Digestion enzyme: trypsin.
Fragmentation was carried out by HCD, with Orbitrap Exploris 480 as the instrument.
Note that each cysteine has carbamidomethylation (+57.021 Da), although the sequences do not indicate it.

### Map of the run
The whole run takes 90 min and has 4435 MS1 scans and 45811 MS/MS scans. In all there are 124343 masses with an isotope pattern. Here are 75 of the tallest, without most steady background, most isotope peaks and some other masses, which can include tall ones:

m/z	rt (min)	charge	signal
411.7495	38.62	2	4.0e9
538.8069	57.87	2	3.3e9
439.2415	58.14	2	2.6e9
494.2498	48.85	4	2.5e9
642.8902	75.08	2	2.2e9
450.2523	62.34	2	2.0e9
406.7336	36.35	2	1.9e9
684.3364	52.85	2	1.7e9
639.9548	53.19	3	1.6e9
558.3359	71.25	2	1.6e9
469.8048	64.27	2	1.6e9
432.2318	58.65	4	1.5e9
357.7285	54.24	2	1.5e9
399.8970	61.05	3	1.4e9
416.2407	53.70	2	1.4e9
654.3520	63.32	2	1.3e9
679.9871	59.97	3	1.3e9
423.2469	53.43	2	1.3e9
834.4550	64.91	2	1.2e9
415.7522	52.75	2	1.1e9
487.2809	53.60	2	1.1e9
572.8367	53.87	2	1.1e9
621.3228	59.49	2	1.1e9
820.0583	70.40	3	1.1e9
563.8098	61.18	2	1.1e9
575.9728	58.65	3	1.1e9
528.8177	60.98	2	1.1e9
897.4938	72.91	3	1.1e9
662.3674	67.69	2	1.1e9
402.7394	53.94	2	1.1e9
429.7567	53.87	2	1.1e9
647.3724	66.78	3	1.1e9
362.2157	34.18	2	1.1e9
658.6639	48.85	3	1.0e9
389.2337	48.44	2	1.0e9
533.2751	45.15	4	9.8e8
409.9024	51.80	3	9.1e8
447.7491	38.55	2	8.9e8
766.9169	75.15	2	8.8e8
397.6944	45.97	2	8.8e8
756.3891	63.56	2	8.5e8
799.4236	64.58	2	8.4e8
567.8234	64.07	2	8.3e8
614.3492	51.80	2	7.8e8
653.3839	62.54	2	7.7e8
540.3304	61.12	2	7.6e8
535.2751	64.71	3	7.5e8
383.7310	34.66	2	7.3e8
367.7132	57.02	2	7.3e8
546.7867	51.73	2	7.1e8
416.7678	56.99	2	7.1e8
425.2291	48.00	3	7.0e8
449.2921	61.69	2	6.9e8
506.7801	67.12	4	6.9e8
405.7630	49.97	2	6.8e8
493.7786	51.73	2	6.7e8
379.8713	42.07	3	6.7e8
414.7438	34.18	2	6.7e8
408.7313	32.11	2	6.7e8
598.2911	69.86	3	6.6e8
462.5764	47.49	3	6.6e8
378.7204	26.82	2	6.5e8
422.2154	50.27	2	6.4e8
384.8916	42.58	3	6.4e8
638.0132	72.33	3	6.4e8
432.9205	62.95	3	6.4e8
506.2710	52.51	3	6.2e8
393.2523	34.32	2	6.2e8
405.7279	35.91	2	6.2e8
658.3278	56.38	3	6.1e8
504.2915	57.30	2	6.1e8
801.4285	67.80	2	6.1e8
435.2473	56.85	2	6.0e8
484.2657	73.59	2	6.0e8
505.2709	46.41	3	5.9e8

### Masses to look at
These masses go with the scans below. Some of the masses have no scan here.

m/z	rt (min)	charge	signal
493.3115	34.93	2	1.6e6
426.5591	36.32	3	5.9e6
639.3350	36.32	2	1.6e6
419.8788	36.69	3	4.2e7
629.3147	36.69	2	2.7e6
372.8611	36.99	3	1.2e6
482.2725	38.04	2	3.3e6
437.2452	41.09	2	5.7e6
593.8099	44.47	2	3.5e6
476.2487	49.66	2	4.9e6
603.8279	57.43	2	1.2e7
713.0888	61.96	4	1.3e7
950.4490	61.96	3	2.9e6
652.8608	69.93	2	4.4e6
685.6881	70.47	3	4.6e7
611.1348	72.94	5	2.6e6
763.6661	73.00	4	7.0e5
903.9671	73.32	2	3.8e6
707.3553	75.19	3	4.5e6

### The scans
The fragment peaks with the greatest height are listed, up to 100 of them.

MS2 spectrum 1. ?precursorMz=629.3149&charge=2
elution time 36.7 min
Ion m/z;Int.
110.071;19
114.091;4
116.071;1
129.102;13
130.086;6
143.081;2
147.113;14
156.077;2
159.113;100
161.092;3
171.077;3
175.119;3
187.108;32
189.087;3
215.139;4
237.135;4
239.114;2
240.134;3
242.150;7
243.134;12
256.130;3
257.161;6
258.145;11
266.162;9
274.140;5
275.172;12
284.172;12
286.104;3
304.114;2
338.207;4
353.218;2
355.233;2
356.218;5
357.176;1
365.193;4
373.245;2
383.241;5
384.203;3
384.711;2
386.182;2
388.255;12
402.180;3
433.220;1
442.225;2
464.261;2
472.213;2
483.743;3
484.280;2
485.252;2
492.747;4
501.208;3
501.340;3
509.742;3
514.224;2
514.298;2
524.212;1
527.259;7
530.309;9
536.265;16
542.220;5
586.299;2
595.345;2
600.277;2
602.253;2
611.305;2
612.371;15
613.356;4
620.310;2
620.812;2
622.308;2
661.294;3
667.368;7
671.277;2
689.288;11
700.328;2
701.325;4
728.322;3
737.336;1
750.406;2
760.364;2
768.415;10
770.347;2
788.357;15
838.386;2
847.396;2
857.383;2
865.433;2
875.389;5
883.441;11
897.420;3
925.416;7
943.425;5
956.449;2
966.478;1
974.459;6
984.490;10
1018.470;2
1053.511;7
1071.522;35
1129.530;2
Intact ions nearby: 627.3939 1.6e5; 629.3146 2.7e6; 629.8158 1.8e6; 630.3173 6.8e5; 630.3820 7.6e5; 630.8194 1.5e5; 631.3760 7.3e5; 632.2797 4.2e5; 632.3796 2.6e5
Best match: SVSTDTHFVHK
ID confidence: 0.99
Ions assigned: 147.113 [y1+] | 284.172 [y2+] | 383.241 [y3+] | 530.309 [y4+] | 667.368 [y5+] | 768.415 [y6+] | 384.711 [y6++] | 883.441 [y7+] | 442.225 [y7++] | 984.490 [y8+] | 492.747 [y8++] | 1071.522 [y9+] | 536.265 [y9++] | 187.108 [b2+] | 274.140 [b3+] | 728.322 [b7+] | 875.389 [b8+] | 974.459 [b9+] | 129.102 [y1-H2O+] | 130.086 [y1-NH3+] | 266.162 [y2-H2O+] | 750.406 [y6-H2O+] | 865.433 [y7-H2O+] | 433.220 [y7-H2O++] | 966.478 [y8-H2O+] | 483.743 [y8-H2O++] | 1053.511 [y9-H2O+] | 527.259 [y9-H2O++] | 256.130 [b3-H2O+] | 357.176 [b4-H2O+] | 857.383 [b8-H2O+] | 956.449 [b9-H2O+] | 159.113 [a2+] | 700.328 [a7+] | 847.396 [a8+] | 620.310 [prec-H2O++] | 161.092 [int(ST-CO)] | 171.077 [int(ST-H2O)] | 189.087 [int(ST)] | 237.135 [int(VH)] | 239.114 [int(TH)] | 286.104 [int(STD-H2O)] | 304.114 [int(STD)] | 384.203 [int(HFV)] | 386.182 [int(THF)] | 485.252 [int(THFV)] | 501.208 [int(DTHF)] | 110.071 [immonium H] | 620.812 [prec-H2O++ M+1]

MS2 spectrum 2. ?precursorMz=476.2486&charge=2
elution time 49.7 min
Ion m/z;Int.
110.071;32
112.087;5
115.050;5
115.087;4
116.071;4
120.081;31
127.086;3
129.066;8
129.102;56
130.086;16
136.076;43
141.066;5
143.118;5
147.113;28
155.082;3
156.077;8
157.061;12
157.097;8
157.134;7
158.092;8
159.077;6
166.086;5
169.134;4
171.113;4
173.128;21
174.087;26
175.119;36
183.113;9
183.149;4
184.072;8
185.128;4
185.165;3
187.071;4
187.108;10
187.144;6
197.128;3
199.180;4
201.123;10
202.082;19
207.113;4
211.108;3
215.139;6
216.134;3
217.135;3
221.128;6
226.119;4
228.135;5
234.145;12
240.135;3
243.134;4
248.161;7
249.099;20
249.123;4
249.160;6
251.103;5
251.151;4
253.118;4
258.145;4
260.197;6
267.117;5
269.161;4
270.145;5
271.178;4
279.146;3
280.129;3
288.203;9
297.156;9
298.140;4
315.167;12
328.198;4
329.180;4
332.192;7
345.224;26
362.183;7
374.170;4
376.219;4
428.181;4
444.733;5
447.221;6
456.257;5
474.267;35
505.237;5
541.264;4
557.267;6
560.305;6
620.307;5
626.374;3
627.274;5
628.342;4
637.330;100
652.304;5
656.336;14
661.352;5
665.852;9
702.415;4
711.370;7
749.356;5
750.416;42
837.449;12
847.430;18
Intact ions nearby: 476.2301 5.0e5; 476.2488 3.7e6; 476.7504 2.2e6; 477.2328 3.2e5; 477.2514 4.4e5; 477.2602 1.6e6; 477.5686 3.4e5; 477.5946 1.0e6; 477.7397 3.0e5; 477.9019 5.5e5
Best match: NSLYEGLR
ID confidence: 0.99
Ions assigned: 175.119 [y1+] | 288.203 [y2+] | 345.224 [y3+] | 474.267 [y4+] | 637.330 [y5+] | 750.416 [y6+] | 837.449 [y7+] | 202.082 [b2+] | 315.167 [b3+] | 158.092 [y1-NH3+] | 271.178 [y2-NH3+] | 328.198 [y3-NH3+] | 456.257 [y4-H2O+] | 620.307 [y5-NH3+] | 184.072 [b2-H2O+] | 297.156 [b3-H2O+] | 298.140 [b3-NH3+] | 174.087 [a2+] | 112.087 [immonium R-NH3] | 136.076 [immonium Y]

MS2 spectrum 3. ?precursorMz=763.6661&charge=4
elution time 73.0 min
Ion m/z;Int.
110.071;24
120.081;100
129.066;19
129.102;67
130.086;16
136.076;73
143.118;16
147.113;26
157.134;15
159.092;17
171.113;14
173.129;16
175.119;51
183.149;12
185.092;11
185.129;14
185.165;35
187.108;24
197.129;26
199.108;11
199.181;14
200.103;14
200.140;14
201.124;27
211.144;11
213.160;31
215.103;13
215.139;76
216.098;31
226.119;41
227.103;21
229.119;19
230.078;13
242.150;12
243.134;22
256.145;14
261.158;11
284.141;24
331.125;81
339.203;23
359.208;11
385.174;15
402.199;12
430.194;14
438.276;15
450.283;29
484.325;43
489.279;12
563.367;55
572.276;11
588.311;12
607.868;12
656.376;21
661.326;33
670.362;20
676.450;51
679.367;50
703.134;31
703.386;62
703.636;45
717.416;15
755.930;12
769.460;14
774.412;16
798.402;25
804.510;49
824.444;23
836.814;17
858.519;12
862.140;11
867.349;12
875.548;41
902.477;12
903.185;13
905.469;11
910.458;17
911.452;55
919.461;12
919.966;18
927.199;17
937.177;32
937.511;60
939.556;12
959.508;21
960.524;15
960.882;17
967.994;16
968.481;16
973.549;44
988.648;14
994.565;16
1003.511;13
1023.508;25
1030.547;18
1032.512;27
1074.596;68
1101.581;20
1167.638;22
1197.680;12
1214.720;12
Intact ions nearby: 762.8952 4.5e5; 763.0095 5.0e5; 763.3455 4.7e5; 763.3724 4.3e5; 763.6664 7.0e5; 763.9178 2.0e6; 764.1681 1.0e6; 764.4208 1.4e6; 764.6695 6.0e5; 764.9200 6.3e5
Best match: ELPQIHWEEVRGISYPELAQLIFKR
ID confidence: 0.99
Ions assigned: 175.119 [y1+] | 450.283 [y3+] | 563.367 [y4+] | 676.450 [y5+] | 804.510 [y6+] | 875.548 [y7+] | 438.276 [y7++] | 1214.720 [y10+] | 607.868 [y10++] | 1074.596 [y18++] | 1167.638 [y19++] | 824.444 [y20+++] | 862.140 [y21+++] | 937.177 [y23+++] | 703.134 [y23++++] | 243.134 [b2+] | 919.461 [b15++] | 967.994 [b16++] | 1032.512 [b17++] | 858.519 [y7-NH3+] | 910.458 [b15-H2O++] | 1023.508 [b17-H2O++] | 215.139 [a2+] | 339.203 [int(LPQ)] | 110.071 [immonium H] | 120.081 [immonium F] | 136.076 [immonium Y] | 159.092 [immonium W] | 703.386 [y23++++ M+1] | 703.636 [y23++++ M+2] | 919.966 [b15++ M+1] | 937.511 [y23+++ M+1]
Apparently also in the isolation window: VAPWTGFLGDPIVR, 2+, precursor 764.42. Ions: 171.113 [b2+] | 484.325 [y4+] | 656.376 [y6+] | 769.460 [y7+] | 973.549 [y9+]

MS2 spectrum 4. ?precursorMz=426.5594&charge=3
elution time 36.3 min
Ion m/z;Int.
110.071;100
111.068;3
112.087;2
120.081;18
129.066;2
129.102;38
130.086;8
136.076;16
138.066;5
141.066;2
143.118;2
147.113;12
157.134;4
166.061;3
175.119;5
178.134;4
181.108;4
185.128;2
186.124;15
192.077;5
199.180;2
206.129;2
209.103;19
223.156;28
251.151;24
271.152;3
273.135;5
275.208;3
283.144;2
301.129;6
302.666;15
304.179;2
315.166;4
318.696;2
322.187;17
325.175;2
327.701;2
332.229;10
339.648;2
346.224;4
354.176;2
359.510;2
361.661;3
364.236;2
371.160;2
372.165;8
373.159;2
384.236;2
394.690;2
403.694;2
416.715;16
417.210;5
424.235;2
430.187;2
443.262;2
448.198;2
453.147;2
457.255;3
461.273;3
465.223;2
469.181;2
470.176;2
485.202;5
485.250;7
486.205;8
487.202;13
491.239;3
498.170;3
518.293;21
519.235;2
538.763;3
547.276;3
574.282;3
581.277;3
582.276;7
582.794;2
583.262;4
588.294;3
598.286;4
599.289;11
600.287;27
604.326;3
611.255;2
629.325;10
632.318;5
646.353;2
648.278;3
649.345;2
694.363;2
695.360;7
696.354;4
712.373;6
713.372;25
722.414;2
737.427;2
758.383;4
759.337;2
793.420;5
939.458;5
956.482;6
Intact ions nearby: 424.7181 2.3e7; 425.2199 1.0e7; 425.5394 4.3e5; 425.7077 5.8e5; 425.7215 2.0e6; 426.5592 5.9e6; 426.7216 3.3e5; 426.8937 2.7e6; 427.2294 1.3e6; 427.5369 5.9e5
Best match: LAHYFQGEGKK
ID confidence: 0.99
Ions assigned: 147.113 [y1+] | 275.208 [y2+] | 332.229 [y3+] | 461.273 [y4+] | 518.293 [y5+] | 646.353 [y6+] | 793.420 [y7+] | 956.482 [y8+] | 547.276 [y9++] | 582.794 [y10++] | 185.128 [b2+] | 322.187 [b3+] | 485.250 [b4+] | 632.318 [b5+] | 129.102 [y1-H2O+] | 130.086 [y1-NH3+] | 443.262 [y4-H2O+] | 629.325 [y6-NH3+] | 315.166 [y6-NH3++] | 939.458 [y8-NH3+] | 538.763 [y9-NH3++] | 574.282 [y10-NH3++] | 304.179 [b3-H2O+] | 157.134 [a2+] | 457.255 [a4+] | 604.326 [a5+] | 372.165 [int(AHY)] | 448.198 [int(HYF)] | 519.235 [int(AHYF)] | 110.071 [immonium H] | 120.081 [immonium F] | 136.076 [immonium Y]

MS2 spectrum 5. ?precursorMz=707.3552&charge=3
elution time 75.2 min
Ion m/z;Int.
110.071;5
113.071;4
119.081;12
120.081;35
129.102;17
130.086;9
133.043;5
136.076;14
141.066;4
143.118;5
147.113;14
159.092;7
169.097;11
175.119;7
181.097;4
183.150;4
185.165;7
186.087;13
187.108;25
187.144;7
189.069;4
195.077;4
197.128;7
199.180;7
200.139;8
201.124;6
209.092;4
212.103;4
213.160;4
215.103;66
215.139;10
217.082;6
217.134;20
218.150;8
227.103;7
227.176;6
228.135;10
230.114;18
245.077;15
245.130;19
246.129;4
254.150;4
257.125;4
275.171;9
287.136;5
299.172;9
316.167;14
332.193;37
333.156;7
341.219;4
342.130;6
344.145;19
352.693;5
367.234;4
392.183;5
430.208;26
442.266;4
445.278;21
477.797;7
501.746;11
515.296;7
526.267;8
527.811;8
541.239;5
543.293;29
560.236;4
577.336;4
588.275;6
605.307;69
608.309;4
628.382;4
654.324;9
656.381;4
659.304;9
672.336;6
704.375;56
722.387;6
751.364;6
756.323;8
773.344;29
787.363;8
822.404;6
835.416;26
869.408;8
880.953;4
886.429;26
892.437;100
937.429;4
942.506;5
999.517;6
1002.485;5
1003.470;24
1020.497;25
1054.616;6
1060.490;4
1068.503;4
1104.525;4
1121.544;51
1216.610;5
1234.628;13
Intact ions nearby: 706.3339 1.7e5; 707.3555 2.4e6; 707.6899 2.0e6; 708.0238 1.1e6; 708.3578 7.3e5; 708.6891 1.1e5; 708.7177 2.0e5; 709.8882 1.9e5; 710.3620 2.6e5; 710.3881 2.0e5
Best match: VDEPFANLLTQGMVCLGGAK
ID confidence: 0.99
Ions assigned: 147.113 [y1+] | 218.150 [y2+] | 275.171 [y3+] | 332.193 [y4+] | 445.278 [y5+] | 605.307 [y6+] | 704.375 [y7+] | 352.693 [y7++] | 835.416 [y8+] | 892.437 [y9+] | 1020.497 [y10+] | 1121.544 [y11+] | 1234.628 [y12+] | 215.103 [b2+] | 344.145 [b3+] | 659.304 [b6+] | 773.344 [b7+] | 886.429 [b8+] | 999.517 [b9+] | 129.102 [y1-H2O+] | 130.086 [y1-NH3+] | 200.139 [y2-H2O+] | 201.124 [y2-NH3+] | 1003.470 [y10-NH3+] | 1104.525 [y11-NH3+] | 1216.610 [y12-H2O+] | 1002.485 [y19-NH3++] | 756.323 [b7-NH3+] | 869.408 [b8-NH3+] | 187.108 [a2+] | 186.087 [int(AN)] | 187.144 [int(LT-CO)] | 189.069 [int(GM)] | 197.128 [int(LT-H2O)] | 199.180 [int(LL-CO)] | 209.092 [int(EP-H2O)] | 212.103 [int(TQ-H2O)] | 215.139 [int(LT)] | 217.082 [int(DE-CO)] | 217.134 [int(PF-CO)] | 227.103 [int(EP)] | 227.176 [int(LL)] | 228.135 [int(NL)] | 230.114 [int(TQ)] | 245.077 [int(DE)] | 245.130 [int(PF)] | 287.136 [int(TQG)] | 299.172 [int(ANL)] | 316.167 [int(PFA)] | 333.156 [int(FAN)] | 341.219 [int(NLL)] | 342.130 [int(DEP)] | 430.208 [int(PFAN)] | 442.266 [int(NLLT)] | 543.293 [int(PFANL)] | 656.381 [int(PFANLL)] | 120.081 [immonium F] | 133.043 [immonium C(cam)]

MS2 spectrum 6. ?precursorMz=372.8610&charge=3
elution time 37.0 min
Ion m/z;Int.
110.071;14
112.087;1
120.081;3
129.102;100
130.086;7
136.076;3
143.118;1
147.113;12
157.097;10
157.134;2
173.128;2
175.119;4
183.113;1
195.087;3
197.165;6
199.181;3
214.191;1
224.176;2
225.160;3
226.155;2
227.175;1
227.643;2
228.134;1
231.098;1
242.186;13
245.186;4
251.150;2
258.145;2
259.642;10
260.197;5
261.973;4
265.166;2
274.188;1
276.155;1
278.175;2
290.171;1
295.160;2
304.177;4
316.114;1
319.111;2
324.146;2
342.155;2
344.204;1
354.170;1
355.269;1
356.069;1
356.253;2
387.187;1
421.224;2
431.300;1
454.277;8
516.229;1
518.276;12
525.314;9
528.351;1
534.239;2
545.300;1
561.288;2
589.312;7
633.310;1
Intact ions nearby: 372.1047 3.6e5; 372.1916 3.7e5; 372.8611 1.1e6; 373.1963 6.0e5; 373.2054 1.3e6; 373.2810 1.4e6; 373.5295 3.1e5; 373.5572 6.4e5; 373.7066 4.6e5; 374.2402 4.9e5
Best match: HGFKIEEEK
ID confidence: 0.99
Ions assigned: 147.113 [y1+] | 276.155 [y2+] | 534.239 [y4+] | 195.087 [b2+] | 342.155 [b3+] | 129.102 [y1-H2O+] | 130.086 [y1-NH3+] | 258.145 [y2-H2O+] | 387.187 [y3-H2O+] | 516.229 [y4-H2O+] | 324.146 [b3-H2O+] | 110.071 [immonium H] | 120.081 [immonium F]

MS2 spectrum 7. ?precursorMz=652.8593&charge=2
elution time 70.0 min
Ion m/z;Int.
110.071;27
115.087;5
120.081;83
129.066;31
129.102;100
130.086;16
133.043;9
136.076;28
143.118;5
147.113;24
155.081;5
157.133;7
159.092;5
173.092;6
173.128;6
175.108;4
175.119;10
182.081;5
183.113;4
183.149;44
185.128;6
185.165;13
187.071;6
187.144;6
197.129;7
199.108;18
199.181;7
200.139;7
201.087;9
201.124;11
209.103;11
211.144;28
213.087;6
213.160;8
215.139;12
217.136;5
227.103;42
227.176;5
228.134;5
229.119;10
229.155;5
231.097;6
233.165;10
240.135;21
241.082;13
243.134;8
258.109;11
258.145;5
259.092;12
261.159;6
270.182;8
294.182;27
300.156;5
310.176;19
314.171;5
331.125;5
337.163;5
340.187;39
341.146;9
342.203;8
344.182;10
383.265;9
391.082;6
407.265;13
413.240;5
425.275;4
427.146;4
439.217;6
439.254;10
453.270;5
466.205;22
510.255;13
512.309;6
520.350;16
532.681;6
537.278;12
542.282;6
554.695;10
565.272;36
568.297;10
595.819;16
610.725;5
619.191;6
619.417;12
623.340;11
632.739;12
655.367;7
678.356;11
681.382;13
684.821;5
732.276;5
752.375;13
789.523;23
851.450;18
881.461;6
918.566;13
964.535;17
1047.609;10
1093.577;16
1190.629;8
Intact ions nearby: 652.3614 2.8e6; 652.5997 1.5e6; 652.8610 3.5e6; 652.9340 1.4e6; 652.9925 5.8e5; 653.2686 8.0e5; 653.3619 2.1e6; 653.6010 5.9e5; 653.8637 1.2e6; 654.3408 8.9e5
Best match: GAEEEGLVLIFK
ID confidence: 0.99
Ions assigned: 147.113 [y1+] | 294.182 [y2+] | 407.265 [y3+] | 520.350 [y4+] | 619.417 [y5+] | 789.523 [y7+] | 918.566 [y8+] | 1047.609 [y9+] | 129.066 [b2+] | 258.109 [b3+] | 129.102 [y1-H2O+] | 130.086 [y1-NH3+] | 270.182 [int(GLV)] | 300.156 [int(EGL)] | 383.265 [int(GLVL)] | 120.081 [immonium F]

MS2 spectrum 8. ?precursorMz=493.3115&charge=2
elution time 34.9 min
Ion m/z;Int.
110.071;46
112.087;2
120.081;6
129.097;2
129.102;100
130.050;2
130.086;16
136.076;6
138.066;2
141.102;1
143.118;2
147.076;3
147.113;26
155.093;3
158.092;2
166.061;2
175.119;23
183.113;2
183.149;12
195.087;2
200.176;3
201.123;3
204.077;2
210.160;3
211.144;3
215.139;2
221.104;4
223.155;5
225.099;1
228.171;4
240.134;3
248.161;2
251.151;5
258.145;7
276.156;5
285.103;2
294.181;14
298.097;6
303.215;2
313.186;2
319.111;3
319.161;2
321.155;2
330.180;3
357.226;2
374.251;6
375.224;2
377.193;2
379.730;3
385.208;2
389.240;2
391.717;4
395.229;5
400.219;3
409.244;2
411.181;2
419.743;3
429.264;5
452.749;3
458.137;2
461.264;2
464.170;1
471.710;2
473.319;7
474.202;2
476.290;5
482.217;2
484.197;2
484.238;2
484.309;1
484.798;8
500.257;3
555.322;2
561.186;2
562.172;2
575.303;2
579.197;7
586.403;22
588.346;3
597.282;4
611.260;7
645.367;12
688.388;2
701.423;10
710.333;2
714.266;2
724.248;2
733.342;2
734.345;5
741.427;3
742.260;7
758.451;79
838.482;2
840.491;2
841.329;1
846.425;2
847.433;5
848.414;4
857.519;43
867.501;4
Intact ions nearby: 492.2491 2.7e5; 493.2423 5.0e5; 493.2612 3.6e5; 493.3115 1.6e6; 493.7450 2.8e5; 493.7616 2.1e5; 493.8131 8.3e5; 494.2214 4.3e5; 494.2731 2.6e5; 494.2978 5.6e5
Best match: KVGDLVAKR
ID confidence: 0.99
Ions assigned: 175.119 [y1+] | 303.215 [y2+] | 374.251 [y3+] | 473.319 [y4+] | 586.403 [y5+] | 701.423 [y6+] | 758.451 [y7+] | 379.730 [y7++] | 857.519 [y8+] | 429.264 [y8++] | 228.171 [b2+] | 400.219 [b4+] | 158.092 [y1-NH3+] | 357.226 [y3-NH3+] | 741.427 [y7-NH3+] | 840.491 [y8-NH3+] | 210.160 [b2-H2O+] | 211.144 [b2-NH3+] | 200.176 [a2+] | 484.309 [prec-H2O++] | 484.798 [prec-NH3++] | 385.208 [int(VGDL)] | 112.087 [immonium R-NH3]
Apparently also in the isolation window: M[Oxidation]HAQILEK, 2+, precursor 493.26. Ions: 147.113 [y1+] | 276.156 [y2+] | 285.103 [b2+] | 389.240 [y3+] | 484.197 [b4+] | 597.282 [b5+] | 838.482 [y7+]

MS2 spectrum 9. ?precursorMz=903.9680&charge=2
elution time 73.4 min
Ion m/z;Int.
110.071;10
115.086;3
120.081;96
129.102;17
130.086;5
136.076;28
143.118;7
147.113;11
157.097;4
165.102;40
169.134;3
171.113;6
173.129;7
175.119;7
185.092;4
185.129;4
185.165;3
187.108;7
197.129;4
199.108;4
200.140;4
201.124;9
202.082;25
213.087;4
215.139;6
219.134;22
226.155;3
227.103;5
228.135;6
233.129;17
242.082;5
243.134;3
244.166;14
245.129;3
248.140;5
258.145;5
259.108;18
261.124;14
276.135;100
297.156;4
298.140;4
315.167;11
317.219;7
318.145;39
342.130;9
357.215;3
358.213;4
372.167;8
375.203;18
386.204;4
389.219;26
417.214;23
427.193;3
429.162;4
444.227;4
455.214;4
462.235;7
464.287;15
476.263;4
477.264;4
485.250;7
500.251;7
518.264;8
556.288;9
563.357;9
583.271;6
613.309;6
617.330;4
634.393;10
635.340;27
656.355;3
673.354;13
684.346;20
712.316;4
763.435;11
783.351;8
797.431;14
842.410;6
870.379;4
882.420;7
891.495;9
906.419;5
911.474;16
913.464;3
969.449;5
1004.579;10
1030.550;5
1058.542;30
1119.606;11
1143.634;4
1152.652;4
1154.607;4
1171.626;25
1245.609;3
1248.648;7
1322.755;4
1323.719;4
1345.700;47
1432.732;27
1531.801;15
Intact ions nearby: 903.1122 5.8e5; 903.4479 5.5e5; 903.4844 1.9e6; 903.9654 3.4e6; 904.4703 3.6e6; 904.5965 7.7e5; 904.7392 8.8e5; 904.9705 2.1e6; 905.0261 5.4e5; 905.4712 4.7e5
Best match: FQVSPEDLQEAVFGLK
ID confidence: 0.99
Ions assigned: 147.113 [y1+] | 317.219 [y3+] | 464.287 [y4+] | 563.357 [y5+] | 634.393 [y6+] | 763.435 [y7+] | 891.495 [y8+] | 1004.579 [y9+] | 1119.606 [y10+] | 1248.648 [y11+] | 1345.700 [y12+] | 673.354 [y12++] | 1432.732 [y13+] | 1531.801 [y14+] | 276.135 [b2+] | 375.203 [b3+] | 462.235 [b4+] | 129.102 [y1-H2O+] | 130.086 [y1-NH3+] | 259.108 [b2-NH3+] | 444.227 [b4-H2O+] | 248.140 [a2+] | 297.156 [int(QVS-H2O)] | 315.167 [int(QVS)] | 342.130 [int(PED)] | 429.162 [int(SPED)] | 455.214 [int(PEDL)] | 583.271 [int(PEDLQ)] | 712.316 [int(PEDLQE)] | 120.081 [immonium F]

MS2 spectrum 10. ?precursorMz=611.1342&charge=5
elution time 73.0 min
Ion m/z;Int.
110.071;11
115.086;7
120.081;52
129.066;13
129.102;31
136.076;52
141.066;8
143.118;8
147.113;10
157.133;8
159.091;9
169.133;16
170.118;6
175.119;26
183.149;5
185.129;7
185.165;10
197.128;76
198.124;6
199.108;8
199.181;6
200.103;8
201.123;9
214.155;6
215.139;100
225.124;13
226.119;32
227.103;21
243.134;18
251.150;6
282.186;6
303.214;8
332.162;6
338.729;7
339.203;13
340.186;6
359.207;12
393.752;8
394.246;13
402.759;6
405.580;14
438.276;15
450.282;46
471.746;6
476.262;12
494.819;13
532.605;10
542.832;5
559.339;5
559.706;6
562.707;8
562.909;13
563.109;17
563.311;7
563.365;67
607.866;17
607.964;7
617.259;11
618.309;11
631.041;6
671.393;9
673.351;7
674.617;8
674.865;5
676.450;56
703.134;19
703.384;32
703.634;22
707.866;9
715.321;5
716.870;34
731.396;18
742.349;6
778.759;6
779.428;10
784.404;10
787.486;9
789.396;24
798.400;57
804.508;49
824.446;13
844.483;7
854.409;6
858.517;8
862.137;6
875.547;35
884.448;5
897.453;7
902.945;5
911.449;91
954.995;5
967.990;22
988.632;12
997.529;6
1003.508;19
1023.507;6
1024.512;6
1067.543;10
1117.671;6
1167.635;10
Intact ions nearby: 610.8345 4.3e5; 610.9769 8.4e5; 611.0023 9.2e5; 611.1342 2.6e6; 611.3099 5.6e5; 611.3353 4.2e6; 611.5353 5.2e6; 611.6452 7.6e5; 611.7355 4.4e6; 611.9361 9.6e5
Same neutral mass as scan 3, in a different charge state and at about the same time. The peaks in common include scan 3's y5+, y6+, y7+, y7++, y10++, y19++, y20+++ and y21+++.
Best match: ELPQIHWEEVRGISYPELAQLIFKR
ID confidence: 0.99
Ions assigned: 175.119 [y1+] | 303.214 [y2+] | 450.282 [y3+] | 563.365 [y4+] | 282.186 [y4++] | 676.450 [y5+] | 338.729 [y5++] | 804.508 [y6+] | 402.759 [y6++] | 875.547 [y7+] | 438.276 [y7++] | 988.632 [y8+] | 494.819 [y8++] | 1117.671 [y9+] | 559.339 [y9++] | 607.866 [y10++] | 405.580 [y10+++] | 1167.635 [y19++] | 778.759 [y19+++] | 824.446 [y20+++] | 862.137 [y21+++] | 562.707 [y23^5] | 243.134 [b2+] | 340.186 [b3+] | 967.990 [b16++] | 787.486 [y6-NH3+] | 394.246 [y6-NH3++] | 858.517 [y7-NH3+] | 225.124 [b2-H2O+] | 1023.507 [b17-H2O++] | 215.139 [a2+] | 157.133 [int(LA-CO)] | 185.129 [int(LA)] | 198.124 [int(PQ-CO)] | 199.108 [int(PE-CO)] | 200.103 [int(AQ)] | 201.123 [int(IS)] | 226.119 [int(PQ)] | 227.103 [int(PE)] | 251.150 [int(IH)] | 339.203 [int(LPQ)] | 476.262 [int(PQIH)] | 110.071 [immonium H] | 120.081 [immonium F] | 136.076 [immonium Y] | 159.091 [immonium W] | 562.909 [y23^5 M+1] | 563.109 [y23^5 M+2] | 563.311 [y23^5 M+3]

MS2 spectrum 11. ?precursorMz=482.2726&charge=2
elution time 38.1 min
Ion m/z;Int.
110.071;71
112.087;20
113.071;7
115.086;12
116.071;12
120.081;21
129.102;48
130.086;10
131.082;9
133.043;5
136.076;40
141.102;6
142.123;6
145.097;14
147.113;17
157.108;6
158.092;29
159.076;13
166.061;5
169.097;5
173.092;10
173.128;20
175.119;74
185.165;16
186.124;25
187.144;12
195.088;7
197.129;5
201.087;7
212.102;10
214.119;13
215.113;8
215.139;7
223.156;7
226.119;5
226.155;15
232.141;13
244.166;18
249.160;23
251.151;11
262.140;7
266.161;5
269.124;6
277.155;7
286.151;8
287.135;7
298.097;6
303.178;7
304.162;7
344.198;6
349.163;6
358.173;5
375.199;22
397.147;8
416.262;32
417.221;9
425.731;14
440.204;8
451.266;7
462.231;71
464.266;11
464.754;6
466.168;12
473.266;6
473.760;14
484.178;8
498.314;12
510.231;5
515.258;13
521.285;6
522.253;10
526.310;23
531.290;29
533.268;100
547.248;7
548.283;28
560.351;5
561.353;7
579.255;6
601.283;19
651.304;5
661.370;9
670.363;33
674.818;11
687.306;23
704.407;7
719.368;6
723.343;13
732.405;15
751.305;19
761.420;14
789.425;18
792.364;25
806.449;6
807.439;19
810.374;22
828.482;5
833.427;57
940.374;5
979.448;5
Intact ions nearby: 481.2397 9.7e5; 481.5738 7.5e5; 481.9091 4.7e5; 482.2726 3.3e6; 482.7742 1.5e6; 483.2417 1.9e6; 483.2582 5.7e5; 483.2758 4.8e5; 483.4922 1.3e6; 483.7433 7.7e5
Best match: IYRDLAGR
ID confidence: 0.99
Ions assigned: 175.119 [y1+] | 232.141 [y2+] | 303.178 [y3+] | 416.262 [y4+] | 531.290 [y5+] | 344.198 [y6++] | 425.731 [y7++] | 277.155 [b2+] | 548.283 [b4+] | 661.370 [b5+] | 732.405 [b6+] | 789.425 [b7+] | 157.108 [y1-H2O+] | 158.092 [y1-NH3+] | 215.113 [y2-NH3+] | 286.151 [y3-NH3+] | 670.363 [y6-NH3+] | 833.427 [y7-NH3+] | 417.221 [y7-NH3++] | 249.160 [a2+] | 704.407 [a6+] | 473.266 [prec-H2O++] | 473.760 [prec-NH3++] | 112.087 [immonium R-NH3] | 136.076 [immonium Y]
Apparently also in the isolation window: NVIHGSDSVASAER, 3+, precursor 481.24. Ions: 214.119 [b2+] | 304.162 [y2+] | 375.199 [y3+] | 462.231 [y4+] | 464.266 [b4+] | 521.285 [b5+] | 533.268 [y5+] | 719.368 [y7+] | 723.343 [b7+] | 810.374 [b8+]

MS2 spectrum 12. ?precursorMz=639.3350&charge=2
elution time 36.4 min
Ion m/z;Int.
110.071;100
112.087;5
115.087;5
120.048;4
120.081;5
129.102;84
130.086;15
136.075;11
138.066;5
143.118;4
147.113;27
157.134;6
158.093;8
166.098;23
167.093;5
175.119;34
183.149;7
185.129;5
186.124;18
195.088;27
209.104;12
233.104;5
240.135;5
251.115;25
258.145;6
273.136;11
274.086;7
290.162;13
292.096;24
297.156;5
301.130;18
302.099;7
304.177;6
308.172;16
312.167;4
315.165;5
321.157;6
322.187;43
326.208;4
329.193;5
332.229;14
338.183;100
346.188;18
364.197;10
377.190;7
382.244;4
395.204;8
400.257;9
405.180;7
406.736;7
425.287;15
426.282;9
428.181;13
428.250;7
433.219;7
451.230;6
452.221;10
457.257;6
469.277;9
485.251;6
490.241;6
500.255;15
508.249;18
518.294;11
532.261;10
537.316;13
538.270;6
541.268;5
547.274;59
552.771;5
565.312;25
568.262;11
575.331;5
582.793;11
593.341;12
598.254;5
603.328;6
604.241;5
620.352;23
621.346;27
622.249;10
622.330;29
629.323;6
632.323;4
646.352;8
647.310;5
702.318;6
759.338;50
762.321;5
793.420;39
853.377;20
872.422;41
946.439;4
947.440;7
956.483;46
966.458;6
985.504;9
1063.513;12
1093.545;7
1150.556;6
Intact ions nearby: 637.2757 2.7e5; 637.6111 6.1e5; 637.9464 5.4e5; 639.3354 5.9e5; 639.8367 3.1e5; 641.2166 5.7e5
Same neutral mass as scan 4, in a different charge state and at about the same time. Recurring here: that scan's y1+, y3+, y5+, y6+, y7+, y8+, y9++ and y10++.
Best match: LAHYFQGEGKK
ID confidence: 0.99
Ions assigned: 147.113 [y1+] | 332.229 [y3+] | 518.294 [y5+] | 646.352 [y6+] | 793.420 [y7+] | 956.483 [y8+] | 1093.545 [y9+] | 547.274 [y9++] | 582.793 [y10++] | 185.129 [b2+] | 322.187 [b3+] | 485.251 [b4+] | 632.323 [b5+] | 946.439 [b8+] | 129.102 [y1-H2O+] | 130.086 [y1-NH3+] | 629.323 [y6-NH3+] | 315.165 [y6-NH3++] | 538.270 [y9-H2O++] | 304.177 [b3-H2O+] | 157.134 [a2+] | 457.257 [a4+] | 110.071 [immonium H] | 120.081 [immonium F] | 136.075 [immonium Y]

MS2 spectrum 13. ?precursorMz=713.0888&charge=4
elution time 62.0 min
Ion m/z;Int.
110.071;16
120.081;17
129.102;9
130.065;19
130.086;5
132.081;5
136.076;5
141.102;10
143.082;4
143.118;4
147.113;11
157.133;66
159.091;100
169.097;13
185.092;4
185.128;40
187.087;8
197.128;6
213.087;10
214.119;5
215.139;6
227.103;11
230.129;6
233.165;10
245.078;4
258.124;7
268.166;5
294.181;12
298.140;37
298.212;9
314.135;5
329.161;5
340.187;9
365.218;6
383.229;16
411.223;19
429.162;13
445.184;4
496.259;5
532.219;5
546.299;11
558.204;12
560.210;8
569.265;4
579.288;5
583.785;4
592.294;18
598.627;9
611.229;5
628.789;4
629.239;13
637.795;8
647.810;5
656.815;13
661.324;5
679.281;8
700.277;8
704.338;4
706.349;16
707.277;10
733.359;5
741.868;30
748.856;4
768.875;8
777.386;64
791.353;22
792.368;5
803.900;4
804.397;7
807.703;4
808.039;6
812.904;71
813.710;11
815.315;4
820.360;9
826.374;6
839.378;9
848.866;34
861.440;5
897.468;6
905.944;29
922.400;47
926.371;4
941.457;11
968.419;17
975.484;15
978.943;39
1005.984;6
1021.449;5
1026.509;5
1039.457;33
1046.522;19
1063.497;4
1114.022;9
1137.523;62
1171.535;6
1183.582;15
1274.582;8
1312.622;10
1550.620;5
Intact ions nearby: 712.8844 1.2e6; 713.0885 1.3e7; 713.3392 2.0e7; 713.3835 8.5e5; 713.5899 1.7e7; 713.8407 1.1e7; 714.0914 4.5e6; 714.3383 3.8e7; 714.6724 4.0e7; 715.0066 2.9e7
Best match: APEIPDTDEAWAAAVEHANSIDRNEK
ID confidence: 0.99
Ions assigned: 147.113 [y1+] | 546.299 [y4+] | 661.324 [y5+] | 861.440 [y7+] | 975.484 [y8+] | 1046.522 [y9+] | 1183.582 [y10+] | 592.294 [y10++] | 1312.622 [y11+] | 656.815 [y11++] | 706.349 [y12++] | 741.868 [y13++] | 777.386 [y14++] | 812.904 [y15++] | 905.944 [y16++] | 941.457 [y17++] | 1005.984 [y18++] | 1063.497 [y19++] | 1114.022 [y20++] | 1171.535 [y21++] | 813.710 [y22+++] | 169.097 [b2+] | 298.140 [b3+] | 411.223 [b4+] | 839.378 [b8+] | 968.419 [b9+] | 1039.457 [b10+] | 129.102 [y1-H2O+] | 130.086 [y1-NH3+] | 187.087 [y3-NH3++] | 583.785 [y10-NH3++] | 647.810 [y11-H2O++] | 733.359 [y13-NH3++] | 768.875 [y14-NH3++] | 803.900 [y15-H2O++] | 804.397 [y15-NH3++] | 1021.449 [b10-H2O+] | 141.102 [a2+] | 383.229 [a4+] | 143.082 [int(AA)] | 185.092 [int(PD-CO)] | 213.087 [int(PD)] | 214.119 [int(AAA)] | 227.103 [int(PE)] | 230.129 [int(AW-CO)] | 245.078 [int(DE)] | 258.124 [int(AW)] | 314.135 [int(PDT)] | 329.161 [int(AWA)] | 340.187 [int(PEI)] | 429.162 [int(PDTD)] | 558.204 [int(PDTDE)] | 629.239 [int(PDTDEA)] | 110.071 [immonium H] | 159.091 [immonium W]

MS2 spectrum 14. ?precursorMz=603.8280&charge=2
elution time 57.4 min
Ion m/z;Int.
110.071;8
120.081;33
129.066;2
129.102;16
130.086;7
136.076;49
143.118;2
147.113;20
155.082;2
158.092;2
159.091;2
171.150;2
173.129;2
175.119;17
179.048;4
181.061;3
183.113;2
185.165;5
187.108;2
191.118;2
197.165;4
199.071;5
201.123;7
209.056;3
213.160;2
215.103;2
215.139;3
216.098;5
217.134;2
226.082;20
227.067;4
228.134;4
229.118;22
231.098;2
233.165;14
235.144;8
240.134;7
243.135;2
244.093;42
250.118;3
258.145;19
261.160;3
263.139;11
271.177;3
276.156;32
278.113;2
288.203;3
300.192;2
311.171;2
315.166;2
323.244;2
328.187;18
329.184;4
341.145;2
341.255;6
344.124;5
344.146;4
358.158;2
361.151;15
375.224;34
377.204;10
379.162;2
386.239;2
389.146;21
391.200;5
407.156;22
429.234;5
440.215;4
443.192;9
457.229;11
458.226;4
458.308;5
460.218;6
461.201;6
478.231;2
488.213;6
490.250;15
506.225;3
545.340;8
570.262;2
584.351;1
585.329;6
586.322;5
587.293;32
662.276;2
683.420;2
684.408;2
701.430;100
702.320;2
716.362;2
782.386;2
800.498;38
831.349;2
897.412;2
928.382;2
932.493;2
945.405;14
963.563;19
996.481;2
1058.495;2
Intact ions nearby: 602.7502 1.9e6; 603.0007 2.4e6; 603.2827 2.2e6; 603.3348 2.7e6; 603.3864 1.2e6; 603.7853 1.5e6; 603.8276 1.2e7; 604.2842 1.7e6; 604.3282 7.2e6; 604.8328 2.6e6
Best match: ENYVVGSGILR
ID confidence: 0.99
Ions assigned: 175.119 [y1+] | 288.203 [y2+] | 458.308 [y4+] | 545.340 [y5+] | 701.430 [y7+] | 800.498 [y8+] | 963.563 [y9+] | 244.093 [b2+] | 407.156 [b3+] | 506.225 [b4+] | 158.092 [y1-NH3+] | 271.177 [y2-NH3+] | 584.351 [y6-H2O+] | 585.329 [y6-NH3+] | 683.420 [y7-H2O+] | 684.408 [y7-NH3+] | 226.082 [b2-H2O+] | 227.067 [b2-NH3+] | 389.146 [b3-H2O+] | 488.213 [b4-H2O+] | 216.098 [a2+] | 379.162 [a3+] | 478.231 [a4+] | 235.144 [int(YV-CO)] | 240.134 [int(SGI-H2O)] | 250.118 [int(NY-CO)] | 258.145 [int(SGI)] | 263.139 [int(YV)] | 278.113 [int(NY)] | 315.166 [int(GSGI)] | 136.076 [immonium Y]

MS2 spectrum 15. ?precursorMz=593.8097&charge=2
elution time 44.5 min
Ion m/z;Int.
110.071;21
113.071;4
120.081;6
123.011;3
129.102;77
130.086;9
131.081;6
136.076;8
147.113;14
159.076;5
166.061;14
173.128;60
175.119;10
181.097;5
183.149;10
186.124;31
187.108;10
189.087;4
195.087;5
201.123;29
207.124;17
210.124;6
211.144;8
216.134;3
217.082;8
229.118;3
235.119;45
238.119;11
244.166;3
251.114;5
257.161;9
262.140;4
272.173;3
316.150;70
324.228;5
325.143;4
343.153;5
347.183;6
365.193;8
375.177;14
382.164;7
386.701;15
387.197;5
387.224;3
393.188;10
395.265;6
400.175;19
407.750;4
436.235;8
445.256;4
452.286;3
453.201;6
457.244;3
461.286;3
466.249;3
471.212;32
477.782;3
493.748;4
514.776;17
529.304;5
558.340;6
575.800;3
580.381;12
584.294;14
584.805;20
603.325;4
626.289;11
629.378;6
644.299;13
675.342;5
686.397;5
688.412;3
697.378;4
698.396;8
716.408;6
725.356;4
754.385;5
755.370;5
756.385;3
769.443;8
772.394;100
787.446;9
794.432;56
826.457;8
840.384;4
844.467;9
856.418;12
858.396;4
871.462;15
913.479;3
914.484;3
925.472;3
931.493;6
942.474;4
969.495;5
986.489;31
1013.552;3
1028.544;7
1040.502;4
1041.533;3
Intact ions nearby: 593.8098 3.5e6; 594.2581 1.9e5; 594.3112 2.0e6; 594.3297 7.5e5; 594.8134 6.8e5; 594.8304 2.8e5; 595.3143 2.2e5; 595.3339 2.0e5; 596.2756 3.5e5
Best match: SLDVPQREDK
ID confidence: 0.98
Ions assigned: 147.113 [y1+] | 262.140 [y2+] | 675.342 [y5+] | 772.394 [y6+] | 386.701 [y6++] | 871.462 [y7+] | 436.235 [y7++] | 986.489 [y8+] | 493.748 [y8++] | 201.123 [b2+] | 316.150 [b3+] | 925.472 [b8+] | 1040.502 [b9+] | 129.102 [y1-H2O+] | 130.086 [y1-NH3+] | 754.385 [y6-H2O+] | 755.370 [y6-NH3+] | 173.128 [a2+] | 584.805 [prec-H2O++] | 626.289 [int(PQRED)]

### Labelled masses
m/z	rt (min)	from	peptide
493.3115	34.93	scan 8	KVGDLVAKR
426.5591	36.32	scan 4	LAHYFQGEGKK
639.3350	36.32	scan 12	LAHYFQGEGKK
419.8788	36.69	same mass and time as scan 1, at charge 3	SVSTDTHFVHK
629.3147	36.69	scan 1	SVSTDTHFVHK
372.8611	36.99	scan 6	HGFKIEEEK
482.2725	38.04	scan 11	IYRDLAGR
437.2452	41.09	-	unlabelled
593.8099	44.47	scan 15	SLDVPQREDK
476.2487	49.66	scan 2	NSLYEGLR
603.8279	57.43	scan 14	ENYVVGSGILR
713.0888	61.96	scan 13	APEIPDTDEAWAAAVEHANSIDRNEK
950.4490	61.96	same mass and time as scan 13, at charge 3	APEIPDTDEAWAAAVEHANSIDRNEK
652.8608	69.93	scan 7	GAEEEGLVLIFK
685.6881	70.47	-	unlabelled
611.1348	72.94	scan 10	ELPQIHWEEVRGISYPELAQLIFKR
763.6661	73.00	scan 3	ELPQIHWEEVRGISYPELAQLIFKR
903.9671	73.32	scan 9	FQVSPEDLQEAVFGLK
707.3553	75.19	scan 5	VDEPFANLLTQGMVCLGGAK